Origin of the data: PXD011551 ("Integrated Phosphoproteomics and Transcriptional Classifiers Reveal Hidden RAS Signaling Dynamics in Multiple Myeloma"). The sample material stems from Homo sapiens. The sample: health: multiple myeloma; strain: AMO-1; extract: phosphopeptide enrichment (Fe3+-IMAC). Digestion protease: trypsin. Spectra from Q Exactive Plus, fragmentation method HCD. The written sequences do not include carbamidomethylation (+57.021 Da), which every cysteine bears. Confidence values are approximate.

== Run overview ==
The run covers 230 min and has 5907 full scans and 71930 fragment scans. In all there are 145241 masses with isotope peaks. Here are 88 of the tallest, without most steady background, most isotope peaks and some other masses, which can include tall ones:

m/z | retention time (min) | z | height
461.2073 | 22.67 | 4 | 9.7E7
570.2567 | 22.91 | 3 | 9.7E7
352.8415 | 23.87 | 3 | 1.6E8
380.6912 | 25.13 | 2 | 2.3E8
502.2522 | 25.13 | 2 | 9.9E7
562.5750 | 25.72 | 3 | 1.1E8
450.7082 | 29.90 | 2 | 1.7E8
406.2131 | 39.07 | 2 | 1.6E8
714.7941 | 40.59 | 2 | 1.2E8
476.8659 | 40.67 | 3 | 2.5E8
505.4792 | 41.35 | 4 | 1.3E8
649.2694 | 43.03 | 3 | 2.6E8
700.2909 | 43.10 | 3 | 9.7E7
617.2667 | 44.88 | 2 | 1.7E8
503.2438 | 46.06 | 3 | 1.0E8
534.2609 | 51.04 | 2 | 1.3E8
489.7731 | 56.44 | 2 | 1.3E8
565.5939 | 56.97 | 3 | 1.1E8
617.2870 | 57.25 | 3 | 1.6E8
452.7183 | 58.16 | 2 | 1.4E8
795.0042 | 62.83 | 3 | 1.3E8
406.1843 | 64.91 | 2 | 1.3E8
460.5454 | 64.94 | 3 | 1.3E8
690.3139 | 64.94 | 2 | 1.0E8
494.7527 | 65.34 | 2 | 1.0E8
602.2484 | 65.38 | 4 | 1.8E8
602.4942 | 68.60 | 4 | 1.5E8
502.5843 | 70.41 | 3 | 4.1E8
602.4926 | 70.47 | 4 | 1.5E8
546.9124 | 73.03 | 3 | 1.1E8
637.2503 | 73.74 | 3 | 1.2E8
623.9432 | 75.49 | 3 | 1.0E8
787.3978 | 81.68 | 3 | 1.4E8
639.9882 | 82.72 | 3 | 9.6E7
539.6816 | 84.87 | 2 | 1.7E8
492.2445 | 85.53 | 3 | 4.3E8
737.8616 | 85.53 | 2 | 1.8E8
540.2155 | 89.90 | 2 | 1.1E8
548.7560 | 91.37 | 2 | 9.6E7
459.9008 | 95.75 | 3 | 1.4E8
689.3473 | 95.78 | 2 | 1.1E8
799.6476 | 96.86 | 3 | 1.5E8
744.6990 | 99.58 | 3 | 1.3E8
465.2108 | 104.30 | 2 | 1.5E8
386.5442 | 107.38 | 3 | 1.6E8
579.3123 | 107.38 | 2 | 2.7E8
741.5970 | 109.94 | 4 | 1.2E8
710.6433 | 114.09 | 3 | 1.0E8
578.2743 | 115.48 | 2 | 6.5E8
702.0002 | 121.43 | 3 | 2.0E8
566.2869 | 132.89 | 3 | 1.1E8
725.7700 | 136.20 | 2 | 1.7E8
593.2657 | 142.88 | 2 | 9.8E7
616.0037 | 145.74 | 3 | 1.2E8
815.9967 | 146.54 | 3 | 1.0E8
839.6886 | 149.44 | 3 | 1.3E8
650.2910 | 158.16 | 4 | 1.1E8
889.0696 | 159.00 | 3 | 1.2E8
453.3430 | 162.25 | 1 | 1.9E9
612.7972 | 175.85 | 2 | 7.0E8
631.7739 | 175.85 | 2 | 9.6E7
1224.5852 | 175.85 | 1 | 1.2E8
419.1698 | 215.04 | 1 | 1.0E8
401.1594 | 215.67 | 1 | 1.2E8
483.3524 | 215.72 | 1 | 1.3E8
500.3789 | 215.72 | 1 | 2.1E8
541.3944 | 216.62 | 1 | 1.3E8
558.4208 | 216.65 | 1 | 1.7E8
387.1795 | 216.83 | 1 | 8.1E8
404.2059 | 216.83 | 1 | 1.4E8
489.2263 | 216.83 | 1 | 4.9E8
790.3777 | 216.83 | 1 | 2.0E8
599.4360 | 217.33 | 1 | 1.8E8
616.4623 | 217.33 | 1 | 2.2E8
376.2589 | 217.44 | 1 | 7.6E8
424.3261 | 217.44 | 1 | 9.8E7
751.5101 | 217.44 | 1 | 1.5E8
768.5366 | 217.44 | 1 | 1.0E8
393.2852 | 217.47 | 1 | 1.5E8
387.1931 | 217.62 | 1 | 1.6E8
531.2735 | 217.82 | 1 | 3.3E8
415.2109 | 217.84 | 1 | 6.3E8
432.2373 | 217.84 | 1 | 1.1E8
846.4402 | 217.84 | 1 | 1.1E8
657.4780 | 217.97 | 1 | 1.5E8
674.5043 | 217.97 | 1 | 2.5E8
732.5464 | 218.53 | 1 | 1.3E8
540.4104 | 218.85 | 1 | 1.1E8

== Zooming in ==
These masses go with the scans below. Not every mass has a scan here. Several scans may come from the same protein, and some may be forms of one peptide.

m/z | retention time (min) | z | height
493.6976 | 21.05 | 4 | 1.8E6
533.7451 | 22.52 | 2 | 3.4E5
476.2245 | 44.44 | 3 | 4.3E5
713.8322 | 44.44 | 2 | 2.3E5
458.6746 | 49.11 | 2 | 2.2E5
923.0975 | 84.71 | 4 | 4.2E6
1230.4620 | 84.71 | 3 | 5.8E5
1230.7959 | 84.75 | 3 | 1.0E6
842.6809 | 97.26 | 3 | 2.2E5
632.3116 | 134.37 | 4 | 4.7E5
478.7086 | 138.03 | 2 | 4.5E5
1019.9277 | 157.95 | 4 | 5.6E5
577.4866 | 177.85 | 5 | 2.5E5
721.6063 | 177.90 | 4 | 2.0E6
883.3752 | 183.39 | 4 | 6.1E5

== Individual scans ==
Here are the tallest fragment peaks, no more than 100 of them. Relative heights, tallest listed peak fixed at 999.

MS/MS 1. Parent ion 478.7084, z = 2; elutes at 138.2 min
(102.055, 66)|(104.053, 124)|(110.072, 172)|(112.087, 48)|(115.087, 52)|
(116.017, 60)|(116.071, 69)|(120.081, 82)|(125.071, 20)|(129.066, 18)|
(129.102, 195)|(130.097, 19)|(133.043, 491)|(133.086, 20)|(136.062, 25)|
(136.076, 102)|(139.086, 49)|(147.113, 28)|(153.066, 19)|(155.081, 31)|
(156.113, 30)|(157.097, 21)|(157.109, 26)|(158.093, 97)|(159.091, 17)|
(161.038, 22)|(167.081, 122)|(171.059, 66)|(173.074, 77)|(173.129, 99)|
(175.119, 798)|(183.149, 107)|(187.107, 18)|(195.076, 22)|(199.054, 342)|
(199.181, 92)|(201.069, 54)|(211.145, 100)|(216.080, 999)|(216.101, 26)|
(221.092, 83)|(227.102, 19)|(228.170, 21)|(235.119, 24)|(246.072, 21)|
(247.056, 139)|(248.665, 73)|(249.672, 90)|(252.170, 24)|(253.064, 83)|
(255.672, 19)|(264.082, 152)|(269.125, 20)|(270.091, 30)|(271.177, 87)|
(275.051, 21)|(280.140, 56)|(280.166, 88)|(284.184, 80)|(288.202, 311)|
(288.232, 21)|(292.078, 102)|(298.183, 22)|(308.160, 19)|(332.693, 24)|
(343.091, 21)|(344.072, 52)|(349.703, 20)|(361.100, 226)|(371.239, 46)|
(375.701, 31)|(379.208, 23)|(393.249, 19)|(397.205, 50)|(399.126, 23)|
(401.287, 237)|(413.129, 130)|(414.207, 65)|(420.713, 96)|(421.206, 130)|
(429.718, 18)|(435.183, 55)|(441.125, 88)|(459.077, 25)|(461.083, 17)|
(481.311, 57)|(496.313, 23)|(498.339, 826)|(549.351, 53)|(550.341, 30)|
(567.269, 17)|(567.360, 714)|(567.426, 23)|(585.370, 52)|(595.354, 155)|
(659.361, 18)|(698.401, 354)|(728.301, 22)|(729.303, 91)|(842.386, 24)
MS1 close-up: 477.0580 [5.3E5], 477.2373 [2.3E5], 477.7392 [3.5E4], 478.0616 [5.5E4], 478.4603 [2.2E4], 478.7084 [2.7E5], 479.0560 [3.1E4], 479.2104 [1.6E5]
Fragment annotation:
- 175.119: y1 +R
- 288.202: y2 +L
- 401.287: y3 +L
- 498.339: y4 +P
- 249.672: y4^2
- 292.078: b2 +CM
- 459.077: b3 +S(+79.97)
- 157.109: y1-H2O
- 158.093: y1-NH3
- 271.177: y2-NH3
- 481.311: y4-NH3
- 567.360: y5-H3PO4
- 284.184: y5-H3PO4^2
- 698.401: y6-H3PO4
- 349.703: y6-H3PO4^2
- 361.100: b3-H3PO4
- 133.043: a1
- 264.082: a2
- 429.718: p-H3PO4^2
- 183.149: int PL-CO
- 211.145: int PL
- 104.053: immonium M
- 112.087: immonium R-NH3
Potential peptides:
1. CMS(+79.97)PLLR, probability 0.99
Source protein: Integrator complex subunit 6 (INTS6, Q9UL03)

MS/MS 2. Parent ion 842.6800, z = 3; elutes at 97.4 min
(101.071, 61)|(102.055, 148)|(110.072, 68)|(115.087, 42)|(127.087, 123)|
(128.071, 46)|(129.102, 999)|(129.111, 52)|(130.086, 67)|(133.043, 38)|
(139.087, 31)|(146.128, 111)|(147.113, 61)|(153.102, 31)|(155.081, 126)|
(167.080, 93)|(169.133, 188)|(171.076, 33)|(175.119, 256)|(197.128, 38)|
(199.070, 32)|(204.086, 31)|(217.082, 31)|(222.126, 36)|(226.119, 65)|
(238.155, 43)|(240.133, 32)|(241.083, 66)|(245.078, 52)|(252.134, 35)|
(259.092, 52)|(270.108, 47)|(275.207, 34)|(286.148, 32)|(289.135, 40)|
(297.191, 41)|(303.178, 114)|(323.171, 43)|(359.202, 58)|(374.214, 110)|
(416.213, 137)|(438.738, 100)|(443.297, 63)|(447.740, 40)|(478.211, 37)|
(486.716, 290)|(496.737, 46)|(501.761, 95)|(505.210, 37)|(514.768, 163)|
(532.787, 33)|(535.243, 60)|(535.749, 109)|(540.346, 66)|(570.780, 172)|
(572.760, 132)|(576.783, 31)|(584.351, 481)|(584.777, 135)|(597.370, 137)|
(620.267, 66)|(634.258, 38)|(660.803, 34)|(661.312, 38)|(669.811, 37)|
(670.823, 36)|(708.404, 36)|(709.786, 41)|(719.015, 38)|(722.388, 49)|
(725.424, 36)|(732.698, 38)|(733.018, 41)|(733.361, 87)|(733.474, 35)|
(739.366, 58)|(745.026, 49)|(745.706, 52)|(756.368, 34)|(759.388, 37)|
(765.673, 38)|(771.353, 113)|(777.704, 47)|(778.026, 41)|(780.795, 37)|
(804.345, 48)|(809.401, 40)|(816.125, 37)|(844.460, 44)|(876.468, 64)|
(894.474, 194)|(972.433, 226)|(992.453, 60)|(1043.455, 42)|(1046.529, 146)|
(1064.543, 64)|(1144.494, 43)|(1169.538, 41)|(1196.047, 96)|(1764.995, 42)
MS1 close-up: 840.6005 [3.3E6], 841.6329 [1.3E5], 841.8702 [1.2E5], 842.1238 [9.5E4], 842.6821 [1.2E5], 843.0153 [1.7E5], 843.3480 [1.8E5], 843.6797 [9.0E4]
Fragment annotation:
- 175.119: y1 +R
- 303.178: y2 +Q
- 374.214: y3 +A
- 584.351: y5 +PL
- 992.453: y9
- 496.737: y9^2
- 289.135: b2 +KC
- 505.210: b4 +TD
- 661.312: b5 +R
- 286.148: y2-NH3
- 894.474: y9-H3PO4
- 447.740: y9-H3PO4^2
- 771.353: b6-H2O
- 972.433: b8-H3PO4
- 486.716: b8-H3PO4^2
- 535.243: b9-H3PO4^2
- 584.777: b10-H3PO4^2
- 101.071: immonium Q
- 133.043: immonium C(cam)
Potential peptides:
1. KCTDRQNS(+79.97)PVTS(+79.97)PGSS(+79.97)PLAQR, probability 0.70
2. KCTDRQNS(+79.97)PVTS(+79.97)PGS(+79.97)SPLAQR, probability 0.20
3. KCTDRQNS(+79.97)PVT(+79.97)SPGSS(+79.97)PLAQR, probability 0.05
Source protein: E3 ubiquitin-protein ligase CBL-B (CBLB, Q13191)

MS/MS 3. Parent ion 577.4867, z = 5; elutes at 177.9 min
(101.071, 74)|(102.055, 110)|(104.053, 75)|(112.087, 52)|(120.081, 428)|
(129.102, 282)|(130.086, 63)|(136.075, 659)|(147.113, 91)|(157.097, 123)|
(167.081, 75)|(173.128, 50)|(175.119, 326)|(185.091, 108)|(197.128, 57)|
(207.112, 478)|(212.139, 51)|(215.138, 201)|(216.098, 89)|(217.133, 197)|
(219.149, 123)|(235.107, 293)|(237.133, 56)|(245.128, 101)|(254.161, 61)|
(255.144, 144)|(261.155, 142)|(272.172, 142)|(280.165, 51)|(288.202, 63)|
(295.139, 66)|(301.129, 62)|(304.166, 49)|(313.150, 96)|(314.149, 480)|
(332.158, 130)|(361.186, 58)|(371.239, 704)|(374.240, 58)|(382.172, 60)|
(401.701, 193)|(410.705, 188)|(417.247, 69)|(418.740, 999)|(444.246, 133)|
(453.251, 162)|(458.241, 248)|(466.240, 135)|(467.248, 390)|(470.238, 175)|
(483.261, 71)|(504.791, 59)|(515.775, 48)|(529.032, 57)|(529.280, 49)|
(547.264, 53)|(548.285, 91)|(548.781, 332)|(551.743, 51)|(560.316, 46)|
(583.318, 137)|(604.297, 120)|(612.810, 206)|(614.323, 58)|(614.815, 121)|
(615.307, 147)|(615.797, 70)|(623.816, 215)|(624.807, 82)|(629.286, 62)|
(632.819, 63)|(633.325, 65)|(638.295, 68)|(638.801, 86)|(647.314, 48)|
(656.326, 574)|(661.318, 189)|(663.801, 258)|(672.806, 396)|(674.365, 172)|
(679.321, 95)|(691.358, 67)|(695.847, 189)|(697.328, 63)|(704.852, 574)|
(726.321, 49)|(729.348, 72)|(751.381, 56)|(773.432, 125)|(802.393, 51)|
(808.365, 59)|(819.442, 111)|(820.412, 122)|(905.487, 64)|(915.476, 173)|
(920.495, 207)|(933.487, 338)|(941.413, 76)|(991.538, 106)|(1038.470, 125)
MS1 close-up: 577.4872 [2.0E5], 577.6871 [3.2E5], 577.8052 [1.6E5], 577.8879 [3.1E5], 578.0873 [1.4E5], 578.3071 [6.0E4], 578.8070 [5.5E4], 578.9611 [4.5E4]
Fragment annotation:
- 175.119: y1 +R
- 272.172: y2 +P
- 371.239: y3 +V
- 583.318: y5 +PD
- 418.740: y7^2 +PR
- 483.261: y8^2 +E
- 548.781: y9^2 +M
- 612.810: y10^2 +Q
- 656.326: y11^2 +S
- 704.852: y12^2 +P
- 470.238: y12^3
- 614.323: b5
- 751.381: b6 +H
- 638.295: b10^2
- 254.161: y2-H2O
- 255.144: y2-NH3
- 819.442: y7-NH3
- 604.297: y10-NH3^2
- 695.847: y12-H2O^2
- 820.412: b7-H3PO4
- 410.705: b7-H3PO4^2
- 933.487: b8-H3PO4
- 467.248: b8-H3PO4^2
- 515.775: b9-H3PO4^2
- 629.286: b10-H2O^2
- 632.819: b11-H3PO4^2
- 672.806: b11-H2O^2
- 729.348: b12-H2O^2
- 102.055: a1
- 215.138: a2
- 157.097: int PS-CO
- 167.081: int PS-H2O
- 185.091: int PS
- 197.128: int VP
- 207.112: int FS-CO
- 216.098: int TN
- 217.133: int PF-CO
- 235.107: int FS
- 245.128: int PF
- 295.139: int PSQ-H2O
- 313.150: int PSQ
- 314.149: int PFS-H2O
- 332.158: int PFS
- 466.240: int PRPD
- 101.071: immonium Q
- 104.053: immonium M
- 112.087: immonium R-NH3
- 120.081: immonium F
- 633.325: b11-H3PO4^2+i
- 638.801: b10^2+i
Potential peptides:
1. ELTNRHS(+79.97)LPFSLPSQMEPRPDVPR, probability 0.95
Source protein: E3 ubiquitin-protein ligase CBL (CBL, P22681)

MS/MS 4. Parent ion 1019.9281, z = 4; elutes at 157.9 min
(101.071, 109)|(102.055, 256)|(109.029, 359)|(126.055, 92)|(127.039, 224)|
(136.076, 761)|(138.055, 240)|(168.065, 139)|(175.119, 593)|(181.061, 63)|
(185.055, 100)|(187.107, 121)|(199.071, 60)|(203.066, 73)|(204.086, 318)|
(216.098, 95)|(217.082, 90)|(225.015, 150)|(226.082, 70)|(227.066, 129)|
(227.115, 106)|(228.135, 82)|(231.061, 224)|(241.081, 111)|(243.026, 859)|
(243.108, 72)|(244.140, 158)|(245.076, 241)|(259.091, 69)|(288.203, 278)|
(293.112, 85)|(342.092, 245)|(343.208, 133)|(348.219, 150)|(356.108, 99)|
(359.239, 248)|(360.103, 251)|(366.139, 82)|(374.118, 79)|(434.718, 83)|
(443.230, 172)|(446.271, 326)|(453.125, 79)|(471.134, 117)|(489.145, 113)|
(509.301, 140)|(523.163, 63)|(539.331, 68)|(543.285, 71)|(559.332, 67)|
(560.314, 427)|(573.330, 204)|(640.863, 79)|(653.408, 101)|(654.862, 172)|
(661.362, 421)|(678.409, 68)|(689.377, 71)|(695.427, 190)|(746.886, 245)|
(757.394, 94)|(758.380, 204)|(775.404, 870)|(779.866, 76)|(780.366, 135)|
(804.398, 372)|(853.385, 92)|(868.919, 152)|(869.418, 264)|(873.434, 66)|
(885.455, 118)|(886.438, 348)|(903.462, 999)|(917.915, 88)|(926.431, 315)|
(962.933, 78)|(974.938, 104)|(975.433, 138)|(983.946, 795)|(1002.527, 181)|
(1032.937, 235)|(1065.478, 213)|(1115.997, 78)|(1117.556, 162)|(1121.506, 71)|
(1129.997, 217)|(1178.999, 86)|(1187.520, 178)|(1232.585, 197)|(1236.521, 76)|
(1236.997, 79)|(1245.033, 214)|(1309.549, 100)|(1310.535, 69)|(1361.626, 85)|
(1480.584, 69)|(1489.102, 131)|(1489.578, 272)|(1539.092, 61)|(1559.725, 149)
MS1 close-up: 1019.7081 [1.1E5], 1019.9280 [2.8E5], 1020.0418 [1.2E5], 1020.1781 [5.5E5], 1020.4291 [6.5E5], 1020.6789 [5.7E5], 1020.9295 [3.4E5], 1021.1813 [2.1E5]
Fragment annotation:
- 175.119: y1 +R
- 288.203: y2 +L
- 359.239: y3 +A
- 446.271: y4 +S
- 560.314: y5 +N
- 661.362: y6 +T
- 775.404: y7 +N
- 903.462: y8 +Q
- 1002.527: y9 +V
- 1117.556: y10 +D
- 1232.585: y11 +D
- 1361.626: y12 +E
- 244.140: b2 +SR
- 343.208: b3 +V
- 539.331: b5 +PV
- 695.427: b6 +R
- 348.219: b6^2
- 509.301: b9^2 +PPQ
- 573.330: b10^2 +Q
- 654.862: b11^2 +Y
- 853.385: b14^2 +S(+79.97)DD
- 917.915: b15^2 +E
- 1032.937: b17^2 +DD
- 1178.999: b19^2 +YE
- 1480.584: b24^2
- 543.285: y5-NH3
- 757.394: y7-H2O
- 758.380: y7-NH3
- 885.455: y8-H2O
- 886.438: y8-NH3
- 443.230: y8-H2O^2
- 227.115: b2-NH3
- 678.409: b6-NH3
- 689.377: b12-H3PO4^2
- 746.886: b13-H3PO4^2
- 804.398: b14-H3PO4^2
- 868.919: b15-H3PO4^2
- 926.431: b16-H3PO4^2
- 983.946: b17-H3PO4^2
- 1065.478: b18-H3PO4^2
- 1129.997: b19-H3PO4^2
- 1187.520: b20-H3PO4^2
- 1245.033: b21-H3PO4^2
- 1309.549: b22-H3PO4^2
- 1489.102: b25-H3PO4^2
- 203.066: int DD-CO
- 216.098: int NT
- 217.082: int DE-CO
- 227.066: int DE-H2O
- 228.135: int VQ
- 231.061: int DD
- 241.081: int EE-H2O
- 243.108: int QN
- 245.076: int DE
- 259.091: int EE
- 293.112: int YE
- 342.092: int DDE-H2O
- 356.108: int DEE-H2O
- 360.103: int DDE
- 374.118: int DEE
- 489.145: int EDDE
- 523.163: int EDDY
- 101.071: immonium Q
- 102.055: immonium E
- 136.076: immonium Y
- 869.418: b15-H3PO4^2+i
Potential peptides:
1. SRVPVRPPQQYS(+79.97)DDEDDYEDDEEDDVQNTNSALR, probability 0.99
Source protein: Ubiquitin carboxyl-terminal hydrolase BAP1 (BAP1, Q92560)

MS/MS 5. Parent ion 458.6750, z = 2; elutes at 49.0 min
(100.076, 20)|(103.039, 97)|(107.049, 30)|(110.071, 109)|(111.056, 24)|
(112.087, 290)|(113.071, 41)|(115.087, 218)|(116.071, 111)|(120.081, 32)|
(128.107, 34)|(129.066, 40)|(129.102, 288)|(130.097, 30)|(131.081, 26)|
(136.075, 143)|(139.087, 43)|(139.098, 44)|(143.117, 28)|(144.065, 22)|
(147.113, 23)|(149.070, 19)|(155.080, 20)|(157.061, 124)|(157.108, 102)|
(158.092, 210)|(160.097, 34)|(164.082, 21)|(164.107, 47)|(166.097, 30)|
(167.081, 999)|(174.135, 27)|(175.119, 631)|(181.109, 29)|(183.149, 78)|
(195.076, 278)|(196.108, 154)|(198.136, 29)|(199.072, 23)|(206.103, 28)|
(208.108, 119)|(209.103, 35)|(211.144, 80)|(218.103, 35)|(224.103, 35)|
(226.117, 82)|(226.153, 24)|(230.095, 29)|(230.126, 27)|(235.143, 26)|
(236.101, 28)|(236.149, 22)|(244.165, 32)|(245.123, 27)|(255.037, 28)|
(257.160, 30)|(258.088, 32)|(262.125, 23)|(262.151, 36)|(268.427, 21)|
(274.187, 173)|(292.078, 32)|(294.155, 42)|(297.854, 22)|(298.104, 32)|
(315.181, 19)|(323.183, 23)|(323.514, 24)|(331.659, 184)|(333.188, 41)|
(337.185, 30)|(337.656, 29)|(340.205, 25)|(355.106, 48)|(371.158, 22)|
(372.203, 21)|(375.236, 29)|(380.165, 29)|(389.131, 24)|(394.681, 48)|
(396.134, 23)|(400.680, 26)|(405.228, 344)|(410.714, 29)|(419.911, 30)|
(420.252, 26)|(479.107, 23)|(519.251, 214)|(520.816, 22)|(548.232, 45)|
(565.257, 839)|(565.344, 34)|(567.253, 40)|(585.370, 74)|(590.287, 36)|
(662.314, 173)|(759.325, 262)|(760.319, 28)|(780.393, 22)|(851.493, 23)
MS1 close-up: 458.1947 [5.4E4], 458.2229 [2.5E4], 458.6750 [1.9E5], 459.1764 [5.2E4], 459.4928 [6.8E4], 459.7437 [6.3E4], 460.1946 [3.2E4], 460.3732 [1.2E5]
Fragment annotation:
- 175.119: y1 +R
- 274.187: y2 +V
- 405.228: y3 +M
- 565.257: y4 +C
- 662.314: y5 +P
- 331.659: y5^2
- 255.037: b2 +SS(+79.97)
- 157.108: y1-H2O
- 158.092: y1-NH3
- 257.160: y2-NH3
- 548.232: y4-NH3
- 157.061: b2-H3PO4
- 389.131: int PCM
- 112.087: immonium R-NH3
Potential peptides:
1. SS(+79.97)PCMVR, probability 0.70
2. S(+79.97)SPCMVR, probability 0.25
Source protein: E3 ubiquitin-protein ligase CBL-B (CBLB, Q13191)

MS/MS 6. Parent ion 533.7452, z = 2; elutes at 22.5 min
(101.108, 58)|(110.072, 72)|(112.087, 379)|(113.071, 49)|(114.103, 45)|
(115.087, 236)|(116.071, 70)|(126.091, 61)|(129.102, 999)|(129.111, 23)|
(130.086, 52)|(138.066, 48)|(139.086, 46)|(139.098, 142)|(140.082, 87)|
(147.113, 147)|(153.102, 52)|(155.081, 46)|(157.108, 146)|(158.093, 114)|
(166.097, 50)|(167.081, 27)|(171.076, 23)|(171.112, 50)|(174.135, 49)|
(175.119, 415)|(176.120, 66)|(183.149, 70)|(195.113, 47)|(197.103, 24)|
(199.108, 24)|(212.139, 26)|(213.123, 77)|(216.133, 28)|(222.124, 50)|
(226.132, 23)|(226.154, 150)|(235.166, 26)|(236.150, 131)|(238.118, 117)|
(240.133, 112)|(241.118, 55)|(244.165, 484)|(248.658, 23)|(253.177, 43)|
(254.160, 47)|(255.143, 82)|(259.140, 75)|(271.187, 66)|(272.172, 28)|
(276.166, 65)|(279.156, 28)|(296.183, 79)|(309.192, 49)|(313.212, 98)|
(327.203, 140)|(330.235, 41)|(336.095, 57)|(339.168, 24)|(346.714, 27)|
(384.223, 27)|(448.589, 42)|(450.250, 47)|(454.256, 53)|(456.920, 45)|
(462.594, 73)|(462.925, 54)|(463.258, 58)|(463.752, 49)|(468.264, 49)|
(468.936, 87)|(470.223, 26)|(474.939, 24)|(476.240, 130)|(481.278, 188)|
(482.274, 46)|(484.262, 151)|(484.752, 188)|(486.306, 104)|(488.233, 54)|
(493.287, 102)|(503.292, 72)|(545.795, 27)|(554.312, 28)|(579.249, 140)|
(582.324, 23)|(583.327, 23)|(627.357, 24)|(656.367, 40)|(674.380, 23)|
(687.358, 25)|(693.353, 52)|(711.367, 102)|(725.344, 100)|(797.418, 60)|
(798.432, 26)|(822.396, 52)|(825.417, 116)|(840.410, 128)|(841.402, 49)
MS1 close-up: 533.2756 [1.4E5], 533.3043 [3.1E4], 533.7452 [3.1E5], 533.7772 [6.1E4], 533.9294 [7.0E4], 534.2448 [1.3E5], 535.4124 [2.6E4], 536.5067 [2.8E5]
Fragment annotation:
- 147.113: y1 +K
- 244.165: y2 +P
- 579.249: y5 +PGT(+79.97)
- 488.233: b4
- 129.102: y1-H2O
- 130.086: y1-NH3
- 226.154: y2-H2O
- 327.203: y3-H3PO4
- 384.223: y4-H3PO4
- 481.278: y5-H3PO4
- 582.324: y6-H3PO4
- 711.367: y7-H3PO4
- 840.410: y8-H3PO4
- 240.133: b2-H2O
- 241.118: b2-NH3
- 470.223: b4-H2O
- 725.344: b7-H3PO4
- 822.396: b8-H3PO4
- 101.108: a1
- 484.752: p-H3PO4^2
- 336.095: int PGT(+79.97)
Potential peptides:
1. KEETPGT(+79.97)PK, probability 0.99
Source protein: Translocation protein SEC62 (SEC62, Q99442)

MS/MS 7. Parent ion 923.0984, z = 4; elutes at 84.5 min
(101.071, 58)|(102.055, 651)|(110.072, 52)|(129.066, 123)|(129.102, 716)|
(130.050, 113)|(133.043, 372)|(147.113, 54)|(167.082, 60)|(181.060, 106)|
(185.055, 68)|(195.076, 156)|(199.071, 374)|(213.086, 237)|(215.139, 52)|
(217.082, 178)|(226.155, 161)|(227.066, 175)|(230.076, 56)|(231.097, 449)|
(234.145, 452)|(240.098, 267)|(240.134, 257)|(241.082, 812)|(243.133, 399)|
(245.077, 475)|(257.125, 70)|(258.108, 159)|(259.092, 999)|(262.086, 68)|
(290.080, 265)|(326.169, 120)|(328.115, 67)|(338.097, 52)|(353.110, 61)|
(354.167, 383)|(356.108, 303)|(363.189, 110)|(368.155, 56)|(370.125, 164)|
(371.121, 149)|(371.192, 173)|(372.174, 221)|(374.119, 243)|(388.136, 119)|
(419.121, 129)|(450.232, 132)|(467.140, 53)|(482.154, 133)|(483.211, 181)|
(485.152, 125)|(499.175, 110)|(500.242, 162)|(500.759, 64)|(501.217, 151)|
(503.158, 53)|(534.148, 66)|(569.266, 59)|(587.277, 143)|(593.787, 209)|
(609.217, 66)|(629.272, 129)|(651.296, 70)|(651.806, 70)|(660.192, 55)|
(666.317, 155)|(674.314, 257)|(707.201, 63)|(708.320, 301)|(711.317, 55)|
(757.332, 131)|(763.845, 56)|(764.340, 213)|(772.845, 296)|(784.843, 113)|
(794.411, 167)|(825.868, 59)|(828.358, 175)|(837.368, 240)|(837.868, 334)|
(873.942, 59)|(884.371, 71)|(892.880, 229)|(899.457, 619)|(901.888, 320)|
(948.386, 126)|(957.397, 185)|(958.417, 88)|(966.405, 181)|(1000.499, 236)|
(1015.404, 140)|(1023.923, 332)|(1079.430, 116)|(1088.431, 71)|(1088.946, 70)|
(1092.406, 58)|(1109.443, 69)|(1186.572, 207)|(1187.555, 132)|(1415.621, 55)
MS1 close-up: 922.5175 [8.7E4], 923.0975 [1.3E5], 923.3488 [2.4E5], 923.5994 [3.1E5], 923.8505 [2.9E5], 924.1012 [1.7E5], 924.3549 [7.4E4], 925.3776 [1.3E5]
Fragment annotation:
- 234.145: y2 +KS
- 363.189: y3 +E
- 500.242: y4 +H
- 587.277: y5 +S
- 674.314: y6 +S
- 899.457: y8 +PK
- 450.232: y8^2
- 1000.499: y9 +T
- 500.759: y9^2
- 1186.572: y11 +GE
- 593.787: y11^2
- 651.296: y12^2 +D
- 1415.621: y13 +N
- 708.320: y13^2
- 772.845: y14^2 +E
- 837.368: y15^2 +E
- 901.888: y16^2 +E
- 966.405: y17^2 +E
- 1023.923: y18^2 +D
- 1088.431: y19^2 +E
- 259.092: b2 +EE
- 372.174: b3 +L
- 501.217: b4 +E
- 629.272: b5 +Q
- 757.332: b6 +Q
- 569.266: y5-H2O
- 763.845: y14-H2O^2
- 764.340: y14-NH3^2
- 828.358: y15-H2O^2
- 892.880: y16-H2O^2
- 957.397: y17-H2O^2
- 1015.404: y18-NH3^2
- 1079.430: y19-H2O^2
- 241.082: b2-H2O
- 354.167: b3-H2O
- 483.211: b4-H2O
- 1092.406: b9-H2O
- 102.055: a1
- 231.097: a2
- 215.139: int EL-CO
- 217.082: int ED-CO
- 226.155: int PK
- 227.066: int ED-H2O
- 230.076: int ND
- 240.098: int EQ-H2O
- 243.133: int EL
- 245.077: int ED
- 257.125: int QQ
- 258.108: int EQ
- 262.086: int CE-CO
- 290.080: int CE
- 356.108: int EED-H2O
- 370.125: int EEE-H2O
- 371.192: int LEQ
- 374.119: int EED
- 388.136: int EEE
- 419.121: int CEE
- 503.158: int EEDE
- 534.148: int DCEE
- 666.317: int PKSSHE
- 101.071: immonium Q
- 110.072: immonium H
- 133.043: immonium C(cam)
- 837.868: y15^2+i
Potential peptides:
1. EELEQQT(+79.97)DGDCEEDEEEENDGETPKSSHEKS, probability 0.99
Source protein: Translocation protein SEC62 (SEC62, Q99442)

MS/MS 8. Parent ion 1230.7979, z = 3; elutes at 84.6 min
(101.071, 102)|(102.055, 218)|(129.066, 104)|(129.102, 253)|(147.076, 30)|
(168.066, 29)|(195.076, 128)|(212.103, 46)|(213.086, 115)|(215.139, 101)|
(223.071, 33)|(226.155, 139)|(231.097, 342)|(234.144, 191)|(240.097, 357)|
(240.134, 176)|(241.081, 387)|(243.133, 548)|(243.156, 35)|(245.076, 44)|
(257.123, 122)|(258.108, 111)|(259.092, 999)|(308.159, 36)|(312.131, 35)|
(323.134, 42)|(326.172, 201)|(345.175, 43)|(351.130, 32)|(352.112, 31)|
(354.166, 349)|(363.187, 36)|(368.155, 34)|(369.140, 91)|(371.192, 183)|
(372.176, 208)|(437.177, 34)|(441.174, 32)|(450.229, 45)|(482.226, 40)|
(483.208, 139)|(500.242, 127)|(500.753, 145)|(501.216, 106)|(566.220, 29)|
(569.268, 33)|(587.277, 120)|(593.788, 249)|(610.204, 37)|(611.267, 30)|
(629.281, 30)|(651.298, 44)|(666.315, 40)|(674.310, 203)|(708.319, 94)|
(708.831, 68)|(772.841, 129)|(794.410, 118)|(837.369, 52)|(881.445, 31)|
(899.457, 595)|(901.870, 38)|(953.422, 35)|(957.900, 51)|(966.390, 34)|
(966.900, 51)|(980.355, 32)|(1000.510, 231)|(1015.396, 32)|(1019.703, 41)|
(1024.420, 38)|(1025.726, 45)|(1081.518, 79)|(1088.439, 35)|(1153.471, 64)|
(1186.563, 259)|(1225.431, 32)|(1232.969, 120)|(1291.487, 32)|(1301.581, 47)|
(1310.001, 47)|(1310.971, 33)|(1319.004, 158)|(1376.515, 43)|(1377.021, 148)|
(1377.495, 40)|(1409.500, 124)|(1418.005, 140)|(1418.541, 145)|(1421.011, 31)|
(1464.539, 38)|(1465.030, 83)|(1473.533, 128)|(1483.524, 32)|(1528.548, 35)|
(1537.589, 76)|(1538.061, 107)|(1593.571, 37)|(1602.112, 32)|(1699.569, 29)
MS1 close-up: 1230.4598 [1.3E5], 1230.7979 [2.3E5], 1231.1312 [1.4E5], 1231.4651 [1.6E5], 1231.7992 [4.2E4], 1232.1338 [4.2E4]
Fragment annotation:
- 234.144: y2 +KS
- 363.187: y3 +E
- 500.242: y4 +H
- 587.277: y5 +S
- 674.310: y6 +S
- 899.457: y8 +PK
- 450.229: y8^2
- 1000.510: y9 +T
- 500.753: y9^2
- 1186.563: y11 +GE
- 593.788: y11^2
- 1301.581: y12 +D
- 651.298: y12^2
- 708.319: y13^2 +N
- 772.841: y14^2 +E
- 837.369: y15^2 +E
- 901.870: y16^2 +E
- 966.390: y17^2 +E
- 1088.439: y19^2 +ED
- 1232.969: y21^2 +CE
- 1319.004: y23^2 +GD
- 1376.515: y24^2 +D
- 259.092: b2 +EE
- 372.176: b3 +L
- 501.216: b4 +E
- 629.281: b5 +Q
- 1225.431: b10
- 345.175: y3-H2O
- 482.226: y4-H2O
- 569.268: y5-H2O
- 881.445: y8-H2O
- 957.900: y17-NH3^2
- 1015.396: y18-NH3^2
- 1310.001: y23-H2O^2
- 241.081: b2-H2O
- 354.166: b3-H2O
- 483.208: b4-H2O
- 611.267: b5-H2O
- 102.055: a1
- 231.097: a2
- 215.139: int EL-CO
- 226.155: int PK
- 240.097: int EQ-H2O
- 243.133: int EL
- 245.076: int ED
- 257.123: int QQ
- 258.108: int EQ
- 312.131: int SSH
- 371.192: int LEQ
- 441.174: int SSHE
- 666.315: int PKSSHE
- 101.071: immonium Q
- 966.900: y17^2+i
- 1377.021: y24^2+i
Potential peptides:
1. EELEQQT(+79.97)DGDCEEDEEEENDGETPKSSHEKS as its M+1 isotope, probability 0.99
Source protein: Translocation protein SEC62 (SEC62, Q99442)

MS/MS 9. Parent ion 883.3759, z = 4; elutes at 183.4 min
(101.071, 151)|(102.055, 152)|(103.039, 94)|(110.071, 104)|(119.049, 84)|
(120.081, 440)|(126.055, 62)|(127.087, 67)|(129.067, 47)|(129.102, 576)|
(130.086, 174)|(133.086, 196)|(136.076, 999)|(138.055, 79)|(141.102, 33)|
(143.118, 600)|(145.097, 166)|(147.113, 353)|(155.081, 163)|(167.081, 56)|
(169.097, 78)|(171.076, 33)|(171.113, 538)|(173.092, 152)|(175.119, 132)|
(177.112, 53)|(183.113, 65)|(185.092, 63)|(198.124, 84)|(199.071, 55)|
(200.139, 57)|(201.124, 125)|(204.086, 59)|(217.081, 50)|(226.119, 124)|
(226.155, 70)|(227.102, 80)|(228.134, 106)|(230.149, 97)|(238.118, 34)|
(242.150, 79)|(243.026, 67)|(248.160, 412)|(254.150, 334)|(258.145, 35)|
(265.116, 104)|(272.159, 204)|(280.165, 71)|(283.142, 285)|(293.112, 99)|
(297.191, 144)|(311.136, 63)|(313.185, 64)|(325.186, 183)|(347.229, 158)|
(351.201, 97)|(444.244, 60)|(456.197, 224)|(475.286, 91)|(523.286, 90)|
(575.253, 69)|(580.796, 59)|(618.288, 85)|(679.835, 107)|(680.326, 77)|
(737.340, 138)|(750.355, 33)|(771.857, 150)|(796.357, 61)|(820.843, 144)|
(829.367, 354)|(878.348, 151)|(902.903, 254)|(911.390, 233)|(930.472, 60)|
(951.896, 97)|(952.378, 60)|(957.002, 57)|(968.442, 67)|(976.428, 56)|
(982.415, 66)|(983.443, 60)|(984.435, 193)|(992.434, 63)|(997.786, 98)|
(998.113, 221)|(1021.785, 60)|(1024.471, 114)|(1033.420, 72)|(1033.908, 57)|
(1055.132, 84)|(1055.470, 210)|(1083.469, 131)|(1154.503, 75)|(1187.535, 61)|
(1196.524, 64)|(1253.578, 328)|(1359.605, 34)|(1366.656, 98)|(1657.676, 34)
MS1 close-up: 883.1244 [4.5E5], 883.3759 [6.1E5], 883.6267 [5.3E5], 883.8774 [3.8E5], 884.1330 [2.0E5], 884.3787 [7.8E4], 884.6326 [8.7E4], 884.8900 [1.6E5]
Fragment annotation:
- 147.113: y1 +K
- 248.160: y2 +T
- 347.229: y3 +V
- 475.286: y4 +Q
- 523.286: y9^2
- 580.796: y10^2 +D
- 171.113: b2 +VA
- 272.159: b3 +T
- 1253.578: b11
- 1366.656: b12 +I
- 129.102: y1-H2O
- 130.086: y1-NH3
- 230.149: y2-H2O
- 679.835: y12-H3PO4^2
- 737.340: y13-H3PO4^2
- 820.843: y14-H3PO4^2
- 878.348: y15-H3PO4^2
- 951.896: y16-H3PO4^2
- 1033.420: y17-H3PO4^2
- 254.150: b3-H2O
- 325.186: b4-H2O
- 618.288: b11-H2O^2
- 143.118: a2
- 141.102: int AP-CO
- 145.097: int AT-CO
- 155.081: int AT-H2O
- 169.097: int AP
- 173.092: int AT
- 183.113: int VT-H2O
- 200.139: int VQ-CO
- 201.124: int VT
- 228.134: int VQ
- 283.142: int YF-CO
- 311.136: int YF
- 796.357: int PTRYYD
- 101.071: immonium Q
- 102.055: immonium E
- 120.081: immonium F
- 136.076: immonium Y
Potential peptides:
1. VATAPTRYYDDIYFDS(+79.97)DS(+79.97)EDEDRAVQVTK as its M+1 isotope, probability 0.99
Source protein: E2F-associated phosphoprotein (EAPP, Q56P03)

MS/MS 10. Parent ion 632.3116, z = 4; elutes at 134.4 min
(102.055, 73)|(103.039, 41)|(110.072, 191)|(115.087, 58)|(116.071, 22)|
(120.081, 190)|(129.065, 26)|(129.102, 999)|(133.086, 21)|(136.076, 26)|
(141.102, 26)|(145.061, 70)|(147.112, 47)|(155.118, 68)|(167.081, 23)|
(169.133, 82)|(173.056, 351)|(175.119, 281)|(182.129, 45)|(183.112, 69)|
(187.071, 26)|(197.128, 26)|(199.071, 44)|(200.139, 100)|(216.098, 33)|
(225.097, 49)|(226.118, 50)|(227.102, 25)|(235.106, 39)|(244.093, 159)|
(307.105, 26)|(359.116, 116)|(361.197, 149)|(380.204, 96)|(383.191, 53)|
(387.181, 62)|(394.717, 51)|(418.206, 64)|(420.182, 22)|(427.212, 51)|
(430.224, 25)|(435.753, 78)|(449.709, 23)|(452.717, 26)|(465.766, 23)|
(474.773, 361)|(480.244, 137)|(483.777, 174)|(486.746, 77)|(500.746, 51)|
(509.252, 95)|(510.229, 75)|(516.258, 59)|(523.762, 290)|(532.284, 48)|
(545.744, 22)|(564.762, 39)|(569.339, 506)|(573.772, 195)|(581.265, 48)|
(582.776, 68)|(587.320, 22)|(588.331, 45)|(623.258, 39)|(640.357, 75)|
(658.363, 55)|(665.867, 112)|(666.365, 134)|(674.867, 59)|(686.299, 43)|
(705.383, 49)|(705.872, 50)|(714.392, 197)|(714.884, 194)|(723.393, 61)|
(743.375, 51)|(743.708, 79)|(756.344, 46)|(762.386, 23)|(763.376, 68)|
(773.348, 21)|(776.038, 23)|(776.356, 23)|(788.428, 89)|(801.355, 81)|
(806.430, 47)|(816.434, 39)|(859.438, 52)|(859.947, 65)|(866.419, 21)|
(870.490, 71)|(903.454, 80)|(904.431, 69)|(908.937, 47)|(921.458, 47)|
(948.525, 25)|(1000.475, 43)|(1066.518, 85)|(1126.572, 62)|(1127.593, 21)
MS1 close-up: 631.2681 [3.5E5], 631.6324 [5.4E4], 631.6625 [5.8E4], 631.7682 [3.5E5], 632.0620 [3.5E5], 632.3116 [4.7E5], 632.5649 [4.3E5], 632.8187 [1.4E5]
Fragment annotation: nothing assigned
Potential peptides: no confident match

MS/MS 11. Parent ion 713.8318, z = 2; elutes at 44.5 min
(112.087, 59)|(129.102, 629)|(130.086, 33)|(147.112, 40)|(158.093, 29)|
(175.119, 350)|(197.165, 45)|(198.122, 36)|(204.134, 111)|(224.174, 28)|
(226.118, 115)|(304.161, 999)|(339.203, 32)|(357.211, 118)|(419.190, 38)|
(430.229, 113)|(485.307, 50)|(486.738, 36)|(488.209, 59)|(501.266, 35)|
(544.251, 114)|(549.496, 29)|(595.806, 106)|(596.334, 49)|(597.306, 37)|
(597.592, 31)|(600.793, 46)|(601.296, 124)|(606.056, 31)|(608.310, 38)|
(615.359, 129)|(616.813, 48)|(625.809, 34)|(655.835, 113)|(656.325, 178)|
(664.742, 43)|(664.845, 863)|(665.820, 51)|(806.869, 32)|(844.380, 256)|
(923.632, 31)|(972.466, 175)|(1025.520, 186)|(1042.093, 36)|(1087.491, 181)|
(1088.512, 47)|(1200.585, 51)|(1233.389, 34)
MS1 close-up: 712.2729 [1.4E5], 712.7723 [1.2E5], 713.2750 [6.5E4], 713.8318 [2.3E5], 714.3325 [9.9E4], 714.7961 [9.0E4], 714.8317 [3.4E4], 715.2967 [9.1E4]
Fragment annotation:
- 175.119: y1 +R
- 304.161: y2 +E
- 419.190: y3 +D
- 357.211: b3 +KLD
- 485.307: b4 +K
- 158.093: y1-NH3
- 488.209: y4-H3PO4
- 601.296: y5-H3PO4
- 844.380: y7-H3PO4
- 972.466: y8-H3PO4
- 486.738: y8-H3PO4^2
- 1087.491: y9-H3PO4
- 544.251: y9-H3PO4^2
- 1200.585: y10-H3PO4
- 600.793: y10-H3PO4^2
- 224.174: b2-H2O
- 339.203: b3-H2O
- 596.334: b5-H2O
- 1025.520: b9-H3PO4
- 664.845: p-H3PO4^2
- 112.087: immonium R-NH3
Potential peptides:
1. KLDKENLS(+79.97)DER, probability 0.99
Source protein: Regulator of nonsense transcripts 3B (UPF3B, Q9BZI7)

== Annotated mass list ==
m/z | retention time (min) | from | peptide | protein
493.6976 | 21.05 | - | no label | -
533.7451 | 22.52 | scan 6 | KEETPGT(+79.97)PK | SEC62
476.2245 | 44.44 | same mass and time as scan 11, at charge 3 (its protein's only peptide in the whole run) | KLDKENLS(+79.97)DER | UPF3B (rests on one peptide)
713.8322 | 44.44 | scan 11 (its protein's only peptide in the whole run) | KLDKENLS(+79.97)DER | UPF3B (rests on one peptide)
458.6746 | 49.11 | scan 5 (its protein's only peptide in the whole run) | SS(+79.97)PCMVR (site uncertain) | CBLB (rests on one peptide)
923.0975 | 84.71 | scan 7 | EELEQQT(+79.97)DGDCEEDEEEENDGETPKSSHEKS | SEC62
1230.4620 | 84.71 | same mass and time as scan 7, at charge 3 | EELEQQT(+79.97)DGDCEEDEEEENDGETPKSSHEKS | SEC62
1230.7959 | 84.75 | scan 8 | EELEQQT(+79.97)DGDCEEDEEEENDGETPKSSHEKS as its M+1 isotope | SEC62
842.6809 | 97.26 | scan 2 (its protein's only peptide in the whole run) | KCTDRQNS(+79.97)PVTS(+79.97)PGSS(+79.97)PLAQR (site uncertain) | CBLB (rests on one peptide)
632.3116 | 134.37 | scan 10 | no label | -
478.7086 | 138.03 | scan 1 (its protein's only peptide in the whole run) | CMS(+79.97)PLLR | INTS6 (rests on one peptide)
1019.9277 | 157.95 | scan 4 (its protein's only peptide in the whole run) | SRVPVRPPQQYS(+79.97)DDEDDYEDDEEDDVQNTNSALR | BAP1 (rests on one peptide)
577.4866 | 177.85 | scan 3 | ELTNRHS(+79.97)LPFSLPSQMEPRPDVPR | CBL
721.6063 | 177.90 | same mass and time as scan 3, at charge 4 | ELTNRHS(+79.97)LPFSLPSQMEPRPDVPR | CBL
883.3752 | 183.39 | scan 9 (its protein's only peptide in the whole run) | VATAPTRYYDDIYFDS(+79.97)DS(+79.97)EDEDRAVQVTK as its M+1 isotope | EAPP (rests on one peptide)

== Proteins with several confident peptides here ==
- Scans 2 and 5: 2 peptides of E3 ubiquitin-protein ligase CBL-B (CBLB, Q13191). These scans cover residues 469-489 and 532-538 of its 982 residues.
- Scans 6, 7 and 8: 2 peptides of Translocation protein SEC62 (SEC62, Q99442). These scans cover residues 152-160 and 369-399 of its 399 residues.